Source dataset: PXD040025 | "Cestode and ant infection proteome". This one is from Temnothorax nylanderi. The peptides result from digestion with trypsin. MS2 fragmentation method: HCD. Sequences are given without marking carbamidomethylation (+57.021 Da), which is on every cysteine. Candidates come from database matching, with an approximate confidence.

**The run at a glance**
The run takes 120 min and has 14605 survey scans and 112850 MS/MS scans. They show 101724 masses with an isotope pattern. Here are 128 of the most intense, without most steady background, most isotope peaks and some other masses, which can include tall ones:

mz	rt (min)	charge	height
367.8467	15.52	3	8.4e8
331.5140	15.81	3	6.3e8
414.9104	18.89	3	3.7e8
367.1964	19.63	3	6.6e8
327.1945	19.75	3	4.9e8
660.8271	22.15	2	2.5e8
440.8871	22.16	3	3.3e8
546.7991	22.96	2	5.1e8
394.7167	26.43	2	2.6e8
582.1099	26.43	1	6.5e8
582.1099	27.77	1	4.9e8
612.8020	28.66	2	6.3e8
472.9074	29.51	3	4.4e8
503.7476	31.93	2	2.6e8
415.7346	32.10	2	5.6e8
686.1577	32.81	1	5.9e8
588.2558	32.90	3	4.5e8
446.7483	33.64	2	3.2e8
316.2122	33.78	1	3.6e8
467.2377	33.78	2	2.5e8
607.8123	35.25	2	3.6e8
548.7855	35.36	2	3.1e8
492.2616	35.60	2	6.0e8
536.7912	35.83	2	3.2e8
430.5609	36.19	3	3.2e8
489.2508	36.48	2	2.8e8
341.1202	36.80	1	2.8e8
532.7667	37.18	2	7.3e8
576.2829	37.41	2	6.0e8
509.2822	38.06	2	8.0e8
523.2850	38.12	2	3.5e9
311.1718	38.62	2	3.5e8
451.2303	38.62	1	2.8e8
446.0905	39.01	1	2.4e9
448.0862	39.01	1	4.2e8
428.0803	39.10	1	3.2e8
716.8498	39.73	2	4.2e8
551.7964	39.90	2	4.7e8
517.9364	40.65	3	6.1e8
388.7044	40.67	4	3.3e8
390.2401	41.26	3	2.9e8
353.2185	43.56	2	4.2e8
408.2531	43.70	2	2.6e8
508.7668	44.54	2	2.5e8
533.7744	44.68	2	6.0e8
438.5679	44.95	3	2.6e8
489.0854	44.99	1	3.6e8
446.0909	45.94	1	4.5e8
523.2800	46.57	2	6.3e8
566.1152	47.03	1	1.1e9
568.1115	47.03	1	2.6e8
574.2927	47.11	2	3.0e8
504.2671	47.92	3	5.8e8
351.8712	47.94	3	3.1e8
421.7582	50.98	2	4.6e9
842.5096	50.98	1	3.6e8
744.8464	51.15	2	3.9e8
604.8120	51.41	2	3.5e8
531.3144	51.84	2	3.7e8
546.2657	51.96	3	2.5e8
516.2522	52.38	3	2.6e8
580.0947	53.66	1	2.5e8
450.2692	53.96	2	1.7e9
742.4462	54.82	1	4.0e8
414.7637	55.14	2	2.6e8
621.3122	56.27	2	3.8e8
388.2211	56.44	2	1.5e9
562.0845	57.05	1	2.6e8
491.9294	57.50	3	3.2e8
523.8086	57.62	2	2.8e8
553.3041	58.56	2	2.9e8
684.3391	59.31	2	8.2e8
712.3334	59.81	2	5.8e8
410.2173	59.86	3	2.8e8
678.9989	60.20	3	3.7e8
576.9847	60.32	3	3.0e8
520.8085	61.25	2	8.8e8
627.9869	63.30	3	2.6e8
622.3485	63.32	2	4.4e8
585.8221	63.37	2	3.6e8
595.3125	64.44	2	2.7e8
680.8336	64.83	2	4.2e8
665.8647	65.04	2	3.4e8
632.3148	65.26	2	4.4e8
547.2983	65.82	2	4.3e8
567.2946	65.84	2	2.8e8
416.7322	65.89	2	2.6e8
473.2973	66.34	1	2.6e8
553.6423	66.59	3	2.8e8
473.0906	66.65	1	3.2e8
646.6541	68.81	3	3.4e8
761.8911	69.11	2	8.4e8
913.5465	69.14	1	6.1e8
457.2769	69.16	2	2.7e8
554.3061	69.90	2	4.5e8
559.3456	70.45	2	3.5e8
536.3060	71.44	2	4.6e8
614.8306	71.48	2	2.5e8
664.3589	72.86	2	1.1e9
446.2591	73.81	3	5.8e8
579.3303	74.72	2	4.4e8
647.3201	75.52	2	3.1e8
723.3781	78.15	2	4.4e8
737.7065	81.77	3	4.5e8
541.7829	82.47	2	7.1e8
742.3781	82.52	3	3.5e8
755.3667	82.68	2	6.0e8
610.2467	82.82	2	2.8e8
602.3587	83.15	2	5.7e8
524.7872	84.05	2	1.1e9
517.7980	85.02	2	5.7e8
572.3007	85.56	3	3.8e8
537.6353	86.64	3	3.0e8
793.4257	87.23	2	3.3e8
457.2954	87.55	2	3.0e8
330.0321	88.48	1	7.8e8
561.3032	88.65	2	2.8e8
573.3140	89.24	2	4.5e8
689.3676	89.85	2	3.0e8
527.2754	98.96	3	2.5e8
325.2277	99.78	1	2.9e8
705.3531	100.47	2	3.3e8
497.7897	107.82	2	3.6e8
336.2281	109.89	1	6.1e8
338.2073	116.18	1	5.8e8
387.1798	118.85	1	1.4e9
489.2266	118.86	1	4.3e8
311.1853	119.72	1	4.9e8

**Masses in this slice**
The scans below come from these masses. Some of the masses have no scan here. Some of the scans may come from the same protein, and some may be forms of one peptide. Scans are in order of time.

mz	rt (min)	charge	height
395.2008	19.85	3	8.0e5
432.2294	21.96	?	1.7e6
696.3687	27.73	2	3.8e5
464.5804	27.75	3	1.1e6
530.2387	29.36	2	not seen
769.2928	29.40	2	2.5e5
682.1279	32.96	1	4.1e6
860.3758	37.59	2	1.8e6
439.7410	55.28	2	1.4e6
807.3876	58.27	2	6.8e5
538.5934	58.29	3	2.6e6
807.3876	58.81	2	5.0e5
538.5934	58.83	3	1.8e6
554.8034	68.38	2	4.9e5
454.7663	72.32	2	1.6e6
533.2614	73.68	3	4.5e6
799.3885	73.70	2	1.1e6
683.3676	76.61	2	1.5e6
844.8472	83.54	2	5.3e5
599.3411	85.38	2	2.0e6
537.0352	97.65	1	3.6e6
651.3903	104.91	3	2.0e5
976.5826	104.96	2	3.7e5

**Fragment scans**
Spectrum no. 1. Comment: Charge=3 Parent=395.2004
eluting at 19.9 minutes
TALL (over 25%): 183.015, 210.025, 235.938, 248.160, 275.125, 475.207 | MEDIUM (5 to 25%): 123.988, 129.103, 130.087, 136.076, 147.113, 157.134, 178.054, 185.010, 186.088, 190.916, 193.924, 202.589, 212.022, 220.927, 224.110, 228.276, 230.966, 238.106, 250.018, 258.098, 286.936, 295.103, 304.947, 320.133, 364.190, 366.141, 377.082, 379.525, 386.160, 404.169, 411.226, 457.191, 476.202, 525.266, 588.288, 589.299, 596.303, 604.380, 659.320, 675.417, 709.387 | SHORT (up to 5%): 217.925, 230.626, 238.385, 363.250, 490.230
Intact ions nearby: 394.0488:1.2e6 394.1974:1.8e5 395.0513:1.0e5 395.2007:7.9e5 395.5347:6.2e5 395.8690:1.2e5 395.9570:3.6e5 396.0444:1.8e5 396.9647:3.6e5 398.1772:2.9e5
Proposed peptide: HHEALANYTK
Conf.: almost certain
Not ruled out: -
What each peak is:
y(1)-H2O: 129.103
y(1)-NH3: 130.087
Y immonium: 136.076
y(1): 147.113
b(3)++: 202.589
b(4)++: 238.106
y(2): 248.160
b(2): 275.125
b(3)-H2O: 386.160
b(3): 404.169
y(3): 411.226
b(4)-H2O: 457.191
b(4): 475.207
y(4): 525.266
b(5): 588.288
y(5): 596.303
b(6): 659.320
y(6): 709.387

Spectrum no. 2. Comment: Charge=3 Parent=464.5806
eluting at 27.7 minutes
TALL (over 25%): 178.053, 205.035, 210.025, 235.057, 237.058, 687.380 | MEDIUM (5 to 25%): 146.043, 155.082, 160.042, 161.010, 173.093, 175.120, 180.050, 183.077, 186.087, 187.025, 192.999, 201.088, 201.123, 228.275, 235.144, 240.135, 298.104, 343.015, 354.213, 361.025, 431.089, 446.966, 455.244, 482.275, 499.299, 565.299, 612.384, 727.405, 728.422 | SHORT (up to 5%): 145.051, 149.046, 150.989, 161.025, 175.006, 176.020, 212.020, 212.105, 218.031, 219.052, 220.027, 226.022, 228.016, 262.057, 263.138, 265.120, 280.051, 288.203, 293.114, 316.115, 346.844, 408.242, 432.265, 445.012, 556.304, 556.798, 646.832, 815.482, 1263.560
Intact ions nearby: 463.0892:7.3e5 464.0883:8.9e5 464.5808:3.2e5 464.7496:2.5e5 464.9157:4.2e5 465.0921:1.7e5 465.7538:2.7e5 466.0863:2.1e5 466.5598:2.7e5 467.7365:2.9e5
Proposed peptide: VYEGQKPGTSGLR
Conf.: almost certain
Not ruled out: -
What each peak is:
y(1): 175.120
a(2): 235.144
b(2): 263.138
y(2): 288.203
y(8)++: 408.242
y(4): 432.265
y(11)-H2O++: 556.304
y(11)-NH3++: 556.798
y(11)++: 565.299
y(12)++: 646.832
y(7): 687.380
y(8): 815.482

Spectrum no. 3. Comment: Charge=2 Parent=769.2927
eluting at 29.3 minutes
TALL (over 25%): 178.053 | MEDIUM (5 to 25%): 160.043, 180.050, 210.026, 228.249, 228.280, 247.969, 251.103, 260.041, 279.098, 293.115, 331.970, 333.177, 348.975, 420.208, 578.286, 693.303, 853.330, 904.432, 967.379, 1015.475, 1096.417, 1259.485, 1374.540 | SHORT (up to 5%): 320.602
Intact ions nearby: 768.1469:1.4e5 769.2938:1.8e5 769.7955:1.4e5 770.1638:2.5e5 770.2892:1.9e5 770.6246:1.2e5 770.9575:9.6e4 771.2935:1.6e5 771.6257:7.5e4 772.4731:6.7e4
Proposed peptide: YDYENCDSASADK
Conf.: almost certain
Not ruled out: -
What each peak is:
a(2): 251.103
b(2): 279.098
y(3): 333.177
y(4): 420.208
y(6): 578.286
y(7): 693.303
y(8): 853.330
y(9): 967.379
y(10): 1096.417
y(11): 1259.485

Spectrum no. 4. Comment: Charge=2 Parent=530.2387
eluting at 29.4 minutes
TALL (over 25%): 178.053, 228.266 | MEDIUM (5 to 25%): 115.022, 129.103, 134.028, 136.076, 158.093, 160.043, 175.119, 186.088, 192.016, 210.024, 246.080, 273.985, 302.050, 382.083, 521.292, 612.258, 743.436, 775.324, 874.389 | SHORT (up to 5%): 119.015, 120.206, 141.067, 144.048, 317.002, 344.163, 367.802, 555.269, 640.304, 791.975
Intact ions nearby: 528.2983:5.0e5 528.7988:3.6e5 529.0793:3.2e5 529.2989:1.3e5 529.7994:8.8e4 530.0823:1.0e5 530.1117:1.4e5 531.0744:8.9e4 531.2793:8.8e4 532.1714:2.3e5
Proposed peptide: NAVYYCNR
Conf.: almost certain
Not ruled out: -
What each peak is:
Y immonium: 136.076
a(2): 158.093
y(1): 175.119
b(2): 186.088
y(4): 612.258
y(5): 775.324
y(6): 874.389

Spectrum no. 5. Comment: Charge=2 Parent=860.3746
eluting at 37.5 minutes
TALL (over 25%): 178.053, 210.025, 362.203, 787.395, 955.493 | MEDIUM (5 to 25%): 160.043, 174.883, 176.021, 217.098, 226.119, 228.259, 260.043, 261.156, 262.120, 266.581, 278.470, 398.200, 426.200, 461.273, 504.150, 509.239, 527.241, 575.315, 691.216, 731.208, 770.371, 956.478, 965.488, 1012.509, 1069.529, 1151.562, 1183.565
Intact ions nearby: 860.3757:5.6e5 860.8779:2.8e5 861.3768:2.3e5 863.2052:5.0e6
Proposed peptide: FNCDNGGPAPDNVTNK
Conf.: almost certain
Not ruled out: -
What each peak is:
GPA internal: 226.119
y(2): 261.156
b(2): 262.120
y(3): 362.203
PDNV internal: 426.200
y(4): 461.273
NCDN internal: 504.150
y(5): 575.315
b(6)-NH3: 691.216
y(7)-NH3: 770.371
y(7): 787.395
y(9): 955.493
y(10): 1012.509
y(11): 1069.529
y(12): 1183.565

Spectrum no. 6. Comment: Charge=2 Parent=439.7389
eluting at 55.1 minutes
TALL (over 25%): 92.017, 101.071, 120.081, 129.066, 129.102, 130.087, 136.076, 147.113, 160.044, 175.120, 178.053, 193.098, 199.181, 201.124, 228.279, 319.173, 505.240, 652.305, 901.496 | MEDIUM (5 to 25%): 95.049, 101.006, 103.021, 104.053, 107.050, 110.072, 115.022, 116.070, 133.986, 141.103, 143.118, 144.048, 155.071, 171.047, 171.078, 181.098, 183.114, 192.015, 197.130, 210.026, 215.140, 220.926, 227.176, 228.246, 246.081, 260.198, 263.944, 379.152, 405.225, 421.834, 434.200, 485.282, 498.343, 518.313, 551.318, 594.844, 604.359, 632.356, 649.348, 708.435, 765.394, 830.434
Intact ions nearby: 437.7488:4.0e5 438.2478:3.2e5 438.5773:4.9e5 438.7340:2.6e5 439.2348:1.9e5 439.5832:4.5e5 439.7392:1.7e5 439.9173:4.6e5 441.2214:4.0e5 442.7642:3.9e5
Proposed peptide: ILFADGSR
Conf.: almost certain
Not ruled out: -
What each peak is:
F immonium: 120.081
y(1): 175.120
a(2): 199.181
b(2): 227.176
y(3): 319.173
y(4): 434.200
y(5): 505.240
y(6): 652.305
y(7): 765.394

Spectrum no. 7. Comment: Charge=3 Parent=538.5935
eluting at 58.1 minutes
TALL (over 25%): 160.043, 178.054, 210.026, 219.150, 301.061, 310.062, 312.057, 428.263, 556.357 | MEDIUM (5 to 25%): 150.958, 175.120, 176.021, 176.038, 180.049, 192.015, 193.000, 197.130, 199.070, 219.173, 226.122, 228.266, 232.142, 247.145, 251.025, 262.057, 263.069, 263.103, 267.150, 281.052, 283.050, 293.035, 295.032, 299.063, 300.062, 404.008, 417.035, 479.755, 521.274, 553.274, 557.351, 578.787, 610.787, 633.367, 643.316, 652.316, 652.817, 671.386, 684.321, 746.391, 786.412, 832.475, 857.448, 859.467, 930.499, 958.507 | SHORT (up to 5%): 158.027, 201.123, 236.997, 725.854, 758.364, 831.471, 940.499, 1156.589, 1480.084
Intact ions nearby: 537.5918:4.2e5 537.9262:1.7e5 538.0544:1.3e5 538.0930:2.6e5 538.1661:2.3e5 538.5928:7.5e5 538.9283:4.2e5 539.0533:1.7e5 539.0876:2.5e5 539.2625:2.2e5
Proposed peptide: VFFDM[+15.9949]TADDKPVGR
Conf.: almost certain
Not ruled out: -
What each peak is:
y(1): 175.120
a(2): 219.150
y(2): 232.142
b(2): 247.145
y(4): 428.263
y(9)++: 479.755
y(10)-CH4SO++: 521.274
y(10)++: 553.274
y(5): 556.357
y(11)-CH4SO++: 578.787
y(11)++: 610.787
y(12)-CH4SO++: 652.316
y(12)-CH4SO++ isotope: 652.817
y(6): 671.386
y(12)++: 684.321
y(7): 786.412
y(8): 857.448
y(9)-H2O: 940.499
y(9): 958.507

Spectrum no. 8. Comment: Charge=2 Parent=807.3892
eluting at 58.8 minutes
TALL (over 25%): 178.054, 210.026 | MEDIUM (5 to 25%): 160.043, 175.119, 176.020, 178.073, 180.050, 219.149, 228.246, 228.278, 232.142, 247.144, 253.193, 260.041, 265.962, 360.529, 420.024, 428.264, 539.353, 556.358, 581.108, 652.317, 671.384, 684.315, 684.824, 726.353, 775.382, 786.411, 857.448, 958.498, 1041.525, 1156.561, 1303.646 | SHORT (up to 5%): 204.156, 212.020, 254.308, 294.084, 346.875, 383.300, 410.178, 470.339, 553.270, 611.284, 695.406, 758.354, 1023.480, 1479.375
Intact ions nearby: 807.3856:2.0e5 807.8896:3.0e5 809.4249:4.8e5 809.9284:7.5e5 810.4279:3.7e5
The same neutral mass as scan 7, in a different charge state. Shared peaks include scan 7's y(4), y(5), y(6), y(7), y(8), y(9), y(10)++ and y(12)++.
Proposed peptide: VFFDM[+15.9949]TADDKPVGR
Conf.: almost certain
Not ruled out: -
What each peak is:
y(1): 175.119
a(2): 219.149
y(2): 232.142
b(2): 247.144
y(4): 428.264
y(10)++: 553.270
y(5): 556.358
y(12)-CH4SO++: 652.317
y(6): 671.384
y(12)++: 684.315
p-CH4SO++: 775.382
y(7): 786.411
y(8): 857.448
y(9): 958.498
y(11)-CH4SO: 1156.561

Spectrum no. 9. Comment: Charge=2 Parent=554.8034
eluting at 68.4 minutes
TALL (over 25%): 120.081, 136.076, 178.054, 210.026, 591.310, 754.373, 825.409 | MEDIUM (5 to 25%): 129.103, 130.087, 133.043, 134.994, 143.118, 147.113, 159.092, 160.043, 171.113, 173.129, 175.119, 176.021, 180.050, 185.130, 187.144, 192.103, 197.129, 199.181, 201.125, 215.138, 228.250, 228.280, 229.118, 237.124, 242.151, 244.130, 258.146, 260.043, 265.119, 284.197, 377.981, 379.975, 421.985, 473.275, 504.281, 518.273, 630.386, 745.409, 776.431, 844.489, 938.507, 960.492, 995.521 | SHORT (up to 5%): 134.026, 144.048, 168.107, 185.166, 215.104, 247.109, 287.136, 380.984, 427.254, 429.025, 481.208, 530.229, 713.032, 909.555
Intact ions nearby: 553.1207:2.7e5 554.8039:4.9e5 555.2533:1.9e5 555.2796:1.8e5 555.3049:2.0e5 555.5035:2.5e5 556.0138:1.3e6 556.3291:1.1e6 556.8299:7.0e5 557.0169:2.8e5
Proposed peptide: LGLAYSSLER
Conf.: almost certain
Not ruled out: -
What each peak is:
Y immonium: 136.076
a(2): 143.118
b(2): 171.113
y(1): 175.119
GLA internal: 242.151
b(3): 284.197
y(2)-NH3: 287.136
y(4): 504.281
y(5): 591.310
y(6): 754.373
y(7): 825.409
y(8): 938.507
y(9): 995.521

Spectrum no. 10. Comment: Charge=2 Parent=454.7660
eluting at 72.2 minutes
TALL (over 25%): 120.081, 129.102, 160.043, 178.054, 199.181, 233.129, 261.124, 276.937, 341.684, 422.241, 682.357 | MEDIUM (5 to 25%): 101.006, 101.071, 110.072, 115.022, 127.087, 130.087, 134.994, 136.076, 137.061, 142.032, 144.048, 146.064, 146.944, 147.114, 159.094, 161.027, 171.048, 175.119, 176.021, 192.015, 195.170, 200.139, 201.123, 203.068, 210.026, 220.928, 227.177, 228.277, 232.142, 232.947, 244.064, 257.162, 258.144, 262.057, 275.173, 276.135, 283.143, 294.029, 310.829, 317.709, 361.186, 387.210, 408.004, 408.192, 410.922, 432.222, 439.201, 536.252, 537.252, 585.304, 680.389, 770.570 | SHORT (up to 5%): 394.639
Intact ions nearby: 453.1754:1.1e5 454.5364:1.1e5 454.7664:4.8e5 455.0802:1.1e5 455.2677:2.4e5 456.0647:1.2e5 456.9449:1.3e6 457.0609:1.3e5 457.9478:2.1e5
Proposed peptide: LIPYFQK
Conf.: highly likely
Not ruled out: -
What each peak is:
Q immonium: 101.071
F immonium: 120.081
y(1)-H2O: 129.102
y(1)-NH3: 130.087
Y immonium: 136.076
y(1): 147.114
a(2): 199.181
b(2): 227.177
y(2)-H2O: 257.162
y(2)-NH3: 258.144
y(2): 275.173
y(5)++: 341.684
PYF internal: 408.192
y(3): 422.241
YFQ internal: 439.201
PYFQ internal: 536.252
y(4): 585.304
y(5): 682.357

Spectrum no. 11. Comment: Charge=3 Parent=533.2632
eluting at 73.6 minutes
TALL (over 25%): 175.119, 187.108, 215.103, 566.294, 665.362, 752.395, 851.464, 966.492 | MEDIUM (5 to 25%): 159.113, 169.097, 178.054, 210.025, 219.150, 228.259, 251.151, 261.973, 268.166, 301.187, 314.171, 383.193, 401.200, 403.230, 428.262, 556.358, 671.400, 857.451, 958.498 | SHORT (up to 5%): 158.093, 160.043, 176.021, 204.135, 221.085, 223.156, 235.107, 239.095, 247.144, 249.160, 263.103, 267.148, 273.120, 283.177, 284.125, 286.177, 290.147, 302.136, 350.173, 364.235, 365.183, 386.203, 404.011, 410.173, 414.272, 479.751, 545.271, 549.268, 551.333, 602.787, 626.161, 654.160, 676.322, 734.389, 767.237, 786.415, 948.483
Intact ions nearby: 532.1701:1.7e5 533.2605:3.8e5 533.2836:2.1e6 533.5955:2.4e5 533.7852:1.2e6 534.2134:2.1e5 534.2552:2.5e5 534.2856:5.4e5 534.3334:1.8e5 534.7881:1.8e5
Compared with scan 7, this peptide measures about 15.99 Da lighter. The peaks in common include scan 7's b(2), y(1), y(4), y(5), y(7), y(8), y(9) and y(9)++. Moved by the same mass, divided by the ion's charge: that scan's y(10)++ to 545.271, y(11)++ to 602.787, y(12)++ to 676.322.
Proposed peptide: VFFDMTADDKPVGR
Conf.: highly likely
Not ruled out: -
What each peak is:
y(1)-NH3: 158.093
y(1): 175.119
a(2): 219.150
b(2): 247.144
y(4): 428.262
y(9)++: 479.751
y(10)++: 545.271
y(5): 556.358
y(11)++: 602.787
y(12)++: 676.322
y(7): 786.415
y(8): 857.451
y(9): 958.498
Probable co-eluting peptide: VDVSVYLDR [z=2] - b(2) 215.103, y(2) 290.147, b(3) 314.171, y(3) 403.230, y(4) 566.294, y(5) 665.362, y(6) 752.395, y(7) 851.464, y(8) 966.492

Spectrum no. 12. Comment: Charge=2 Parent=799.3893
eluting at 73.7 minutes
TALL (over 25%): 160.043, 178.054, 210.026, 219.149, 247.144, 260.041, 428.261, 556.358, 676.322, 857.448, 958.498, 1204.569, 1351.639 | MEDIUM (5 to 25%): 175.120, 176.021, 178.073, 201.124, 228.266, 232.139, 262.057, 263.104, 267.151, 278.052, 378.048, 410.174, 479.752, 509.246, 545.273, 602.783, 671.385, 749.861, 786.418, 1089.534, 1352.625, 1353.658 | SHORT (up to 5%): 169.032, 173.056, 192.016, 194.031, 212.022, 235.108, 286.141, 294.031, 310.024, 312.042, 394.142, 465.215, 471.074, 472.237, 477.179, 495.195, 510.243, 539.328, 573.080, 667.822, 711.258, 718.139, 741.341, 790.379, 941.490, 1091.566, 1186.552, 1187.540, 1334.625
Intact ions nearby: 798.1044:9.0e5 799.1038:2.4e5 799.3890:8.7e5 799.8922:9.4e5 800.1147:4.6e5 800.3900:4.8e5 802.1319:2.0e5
Same neutral mass as scan 11, in a different charge state and at about the same time. Shared peaks include that scan's y(5), y(7), y(8), y(9), y(9)++, y(10)++, y(11)++ and y(12)++.
Proposed peptide: VFFDMTADDKPVGR
Conf.: almost certain
Not ruled out: -
What each peak is:
y(1): 175.120
a(2): 219.149
y(2): 232.139
FD-CO internal: 235.108
b(2): 247.144
FD internal: 263.104
FDM internal: 394.142
FFD internal: 410.174
y(4): 428.261
y(9)++: 479.752
FDMT internal: 495.195
b(4): 509.246
y(5)-NH3: 539.328
y(10)++: 545.273
y(5): 556.358
y(11)++: 602.783
y(6): 671.385
y(12)++: 676.322
b(6): 741.341
y(13)++: 749.861
y(7): 786.418
p-H2O++: 790.379
y(8): 857.448
y(9): 958.498
y(10): 1089.534
y(11)-H2O: 1186.552
y(11)-NH3: 1187.540
y(11): 1204.569
y(12)-NH3: 1334.625
y(12): 1351.639

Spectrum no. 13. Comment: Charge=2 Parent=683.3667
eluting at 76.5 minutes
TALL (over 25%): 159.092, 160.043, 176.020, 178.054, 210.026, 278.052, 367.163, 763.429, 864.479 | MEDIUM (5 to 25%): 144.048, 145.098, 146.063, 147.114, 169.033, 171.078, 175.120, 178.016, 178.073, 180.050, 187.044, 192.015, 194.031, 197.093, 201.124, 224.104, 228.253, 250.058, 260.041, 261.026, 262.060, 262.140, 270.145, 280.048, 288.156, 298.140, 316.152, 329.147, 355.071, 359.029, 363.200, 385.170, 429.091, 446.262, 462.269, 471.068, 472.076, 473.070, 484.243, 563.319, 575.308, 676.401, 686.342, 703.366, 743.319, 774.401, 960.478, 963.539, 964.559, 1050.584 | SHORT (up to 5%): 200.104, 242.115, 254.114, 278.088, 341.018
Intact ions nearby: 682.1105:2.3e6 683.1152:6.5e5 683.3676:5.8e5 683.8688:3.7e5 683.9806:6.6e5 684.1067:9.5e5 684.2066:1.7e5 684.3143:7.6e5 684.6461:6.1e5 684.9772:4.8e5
Proposed peptide: [+42.0106]-TATSVTSLTVSTR
Conf.: almost certain
Not ruled out: -
What each peak is:
y(1): 175.120
b(2)-H2O: 197.093
a(3): 288.156
b(3)-H2O: 298.140
b(3): 316.152
y(3): 363.200
b(4)-H2O: 385.170
y(4): 462.269
b(5)-H2O: 484.243
y(5): 563.319
y(6): 676.401
y(7): 763.429
y(8): 864.479
y(10): 1050.584

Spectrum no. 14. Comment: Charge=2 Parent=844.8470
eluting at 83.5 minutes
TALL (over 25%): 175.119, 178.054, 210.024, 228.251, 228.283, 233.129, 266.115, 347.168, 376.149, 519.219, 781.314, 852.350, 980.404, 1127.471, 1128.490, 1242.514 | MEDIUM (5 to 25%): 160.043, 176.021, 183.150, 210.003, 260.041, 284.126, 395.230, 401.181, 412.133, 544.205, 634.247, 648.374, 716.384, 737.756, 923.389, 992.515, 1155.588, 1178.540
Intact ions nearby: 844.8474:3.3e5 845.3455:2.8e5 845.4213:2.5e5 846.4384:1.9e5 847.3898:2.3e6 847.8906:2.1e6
Proposed peptide: EGPYDFGAAFDGDGDR
Conf.: almost certain
Not ruled out: -
What each peak is:
y(1): 175.119
b(3)-H2O: 266.115
b(3): 284.126
y(3): 347.168
PYD internal: 376.149
y(5): 519.219
b(5)-H2O: 544.205
y(6): 634.247
y(7): 781.314
y(8): 852.350
y(9): 923.389
y(10): 980.404
y(11): 1127.471
y(12): 1242.514

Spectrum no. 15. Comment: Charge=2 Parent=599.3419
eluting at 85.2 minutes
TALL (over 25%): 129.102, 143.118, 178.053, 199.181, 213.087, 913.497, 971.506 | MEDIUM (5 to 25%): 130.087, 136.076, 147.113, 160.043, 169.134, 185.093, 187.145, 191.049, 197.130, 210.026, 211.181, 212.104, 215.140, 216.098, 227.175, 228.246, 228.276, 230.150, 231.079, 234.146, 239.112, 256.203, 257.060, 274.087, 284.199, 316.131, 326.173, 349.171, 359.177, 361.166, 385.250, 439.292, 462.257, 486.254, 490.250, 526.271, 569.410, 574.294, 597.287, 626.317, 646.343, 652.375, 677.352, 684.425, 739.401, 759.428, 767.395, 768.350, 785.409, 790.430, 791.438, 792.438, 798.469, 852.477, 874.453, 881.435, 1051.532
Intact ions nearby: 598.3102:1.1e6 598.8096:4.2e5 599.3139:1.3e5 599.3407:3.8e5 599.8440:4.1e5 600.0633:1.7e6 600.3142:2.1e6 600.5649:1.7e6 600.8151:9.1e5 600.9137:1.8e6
Proposed peptide: IIPDIGVDIDK
Conf.: almost certain
Not ruled out: -
What each peak is:
y(1)-H2O: 129.102
y(1)-NH3: 130.087
y(1): 147.113
a(2): 199.181
b(2): 227.175
IPD internal: 326.173
y(9)++: 486.254
y(4): 490.250
PDIGVD internal: 597.287
y(6): 646.343
y(7): 759.428
y(8): 874.453
y(9): 971.506

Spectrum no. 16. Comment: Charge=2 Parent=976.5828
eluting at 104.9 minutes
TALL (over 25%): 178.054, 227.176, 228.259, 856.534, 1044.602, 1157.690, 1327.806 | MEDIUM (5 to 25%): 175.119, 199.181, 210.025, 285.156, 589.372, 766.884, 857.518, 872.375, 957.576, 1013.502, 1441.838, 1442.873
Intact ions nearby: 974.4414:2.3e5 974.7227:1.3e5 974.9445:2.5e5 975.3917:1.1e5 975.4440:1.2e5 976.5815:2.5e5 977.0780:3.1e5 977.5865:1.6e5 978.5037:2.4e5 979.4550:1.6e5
Proposed peptide: LIVGQNGILSTPAVSTIIR
Conf.: almost certain
Not ruled out: -
What each peak is:
y(1): 175.119
a(2): 199.181
b(2): 227.176
VGQ internal: 285.156
y(5): 589.372
y(8): 856.534
y(9): 957.576
y(10): 1044.602
y(11): 1157.690
y(13): 1327.806
y(14): 1441.838

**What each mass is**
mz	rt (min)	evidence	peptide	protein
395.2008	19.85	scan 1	HHEALANYTK	Small glutamine-rich tetratricopeptide repeat-containing protein alpha-like (A0A6J1QT39)
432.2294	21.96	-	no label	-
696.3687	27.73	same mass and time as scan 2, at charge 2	VYEGQKPGTSGLR	phosphoglucomutase (alpha-D-glucose-1,6-bisphosphate-dependent) (A0A6J1QE40)
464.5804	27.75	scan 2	VYEGQKPGTSGLR	phosphoglucomutase (alpha-D-glucose-1,6-bisphosphate-dependent) (A0A6J1QE40)
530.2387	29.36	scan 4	NAVYYCNR	Small glutamine-rich tetratricopeptide repeat-containing protein alpha-like (A0A6J1QT39)
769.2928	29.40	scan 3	YDYENCDSASADK	phosphoglucomutase (alpha-D-glucose-1,6-bisphosphate-dependent) (A0A6J1QE40)
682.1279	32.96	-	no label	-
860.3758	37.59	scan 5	FNCDNGGPAPDNVTNK	phosphoglucomutase (alpha-D-glucose-1,6-bisphosphate-dependent) (A0A6J1QE40)
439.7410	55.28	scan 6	ILFADGSR	phosphoglucomutase (alpha-D-glucose-1,6-bisphosphate-dependent) (A0A6J1QE40)
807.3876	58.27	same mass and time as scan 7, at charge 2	VFFDM[+15.9949]TADDKPVGR	Peptidyl-prolyl cis-trans isomerase (A0A6J1R757)
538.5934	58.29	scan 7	VFFDM[+15.9949]TADDKPVGR	Peptidyl-prolyl cis-trans isomerase (A0A6J1R757)
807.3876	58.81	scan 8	VFFDM[+15.9949]TADDKPVGR	Peptidyl-prolyl cis-trans isomerase (A0A6J1R757)
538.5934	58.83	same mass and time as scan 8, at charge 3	VFFDM[+15.9949]TADDKPVGR	Peptidyl-prolyl cis-trans isomerase (A0A6J1R757)
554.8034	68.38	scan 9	LGLAYSSLER	Small glutamine-rich tetratricopeptide repeat-containing protein alpha-like (A0A6J1QT39)
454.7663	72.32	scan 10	LIPYFQK	phosphoglucomutase (alpha-D-glucose-1,6-bisphosphate-dependent) (A0A6J1QE40)
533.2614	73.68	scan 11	VFFDMTADDKPVGR	Peptidyl-prolyl cis-trans isomerase (A0A6J1R757)
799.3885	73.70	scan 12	VFFDMTADDKPVGR	Peptidyl-prolyl cis-trans isomerase (A0A6J1R757)
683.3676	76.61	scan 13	[+42.0106]-TATSVTSLTVSTR	phosphoglucomutase (alpha-D-glucose-1,6-bisphosphate-dependent) (A0A6J1QE40)
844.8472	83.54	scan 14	EGPYDFGAAFDGDGDR	phosphoglucomutase (alpha-D-glucose-1,6-bisphosphate-dependent) (A0A6J1QE40)
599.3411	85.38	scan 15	IIPDIGVDIDK	phosphoglucomutase (alpha-D-glucose-1,6-bisphosphate-dependent) (A0A6J1QE40)
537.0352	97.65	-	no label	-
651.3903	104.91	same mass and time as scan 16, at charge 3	LIVGQNGILSTPAVSTIIR	phosphoglucomutase (alpha-D-glucose-1,6-bisphosphate-dependent) (A0A6J1QE40)
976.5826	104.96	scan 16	LIVGQNGILSTPAVSTIIR	phosphoglucomutase (alpha-D-glucose-1,6-bisphosphate-dependent) (A0A6J1QE40)

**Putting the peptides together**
- Scans 1, 4 and 9: 3 peptides of Small glutamine-rich tetratricopeptide repeat-containing protein alpha-like (LOC112462292, A0A6J1QT39, Temnothorax curvispinosus). These scans cover residues 98-107, 115-122 and 156-165 of its 297 residues.
- Scans 2, 3, 5, 6, 10, 13, 14, 15 and 16: 9 peptides of phosphoglucomutase (alpha-D-glucose-1,6-bisphosphate-dependent) (LOC112459616, A0A6J1QE40, Temnothorax curvispinosus). These scans cover residues 2-27, 88-106, 133-148, 161-171, 281-296, 322-328, 431-443 and 495-502 of its 565 residues.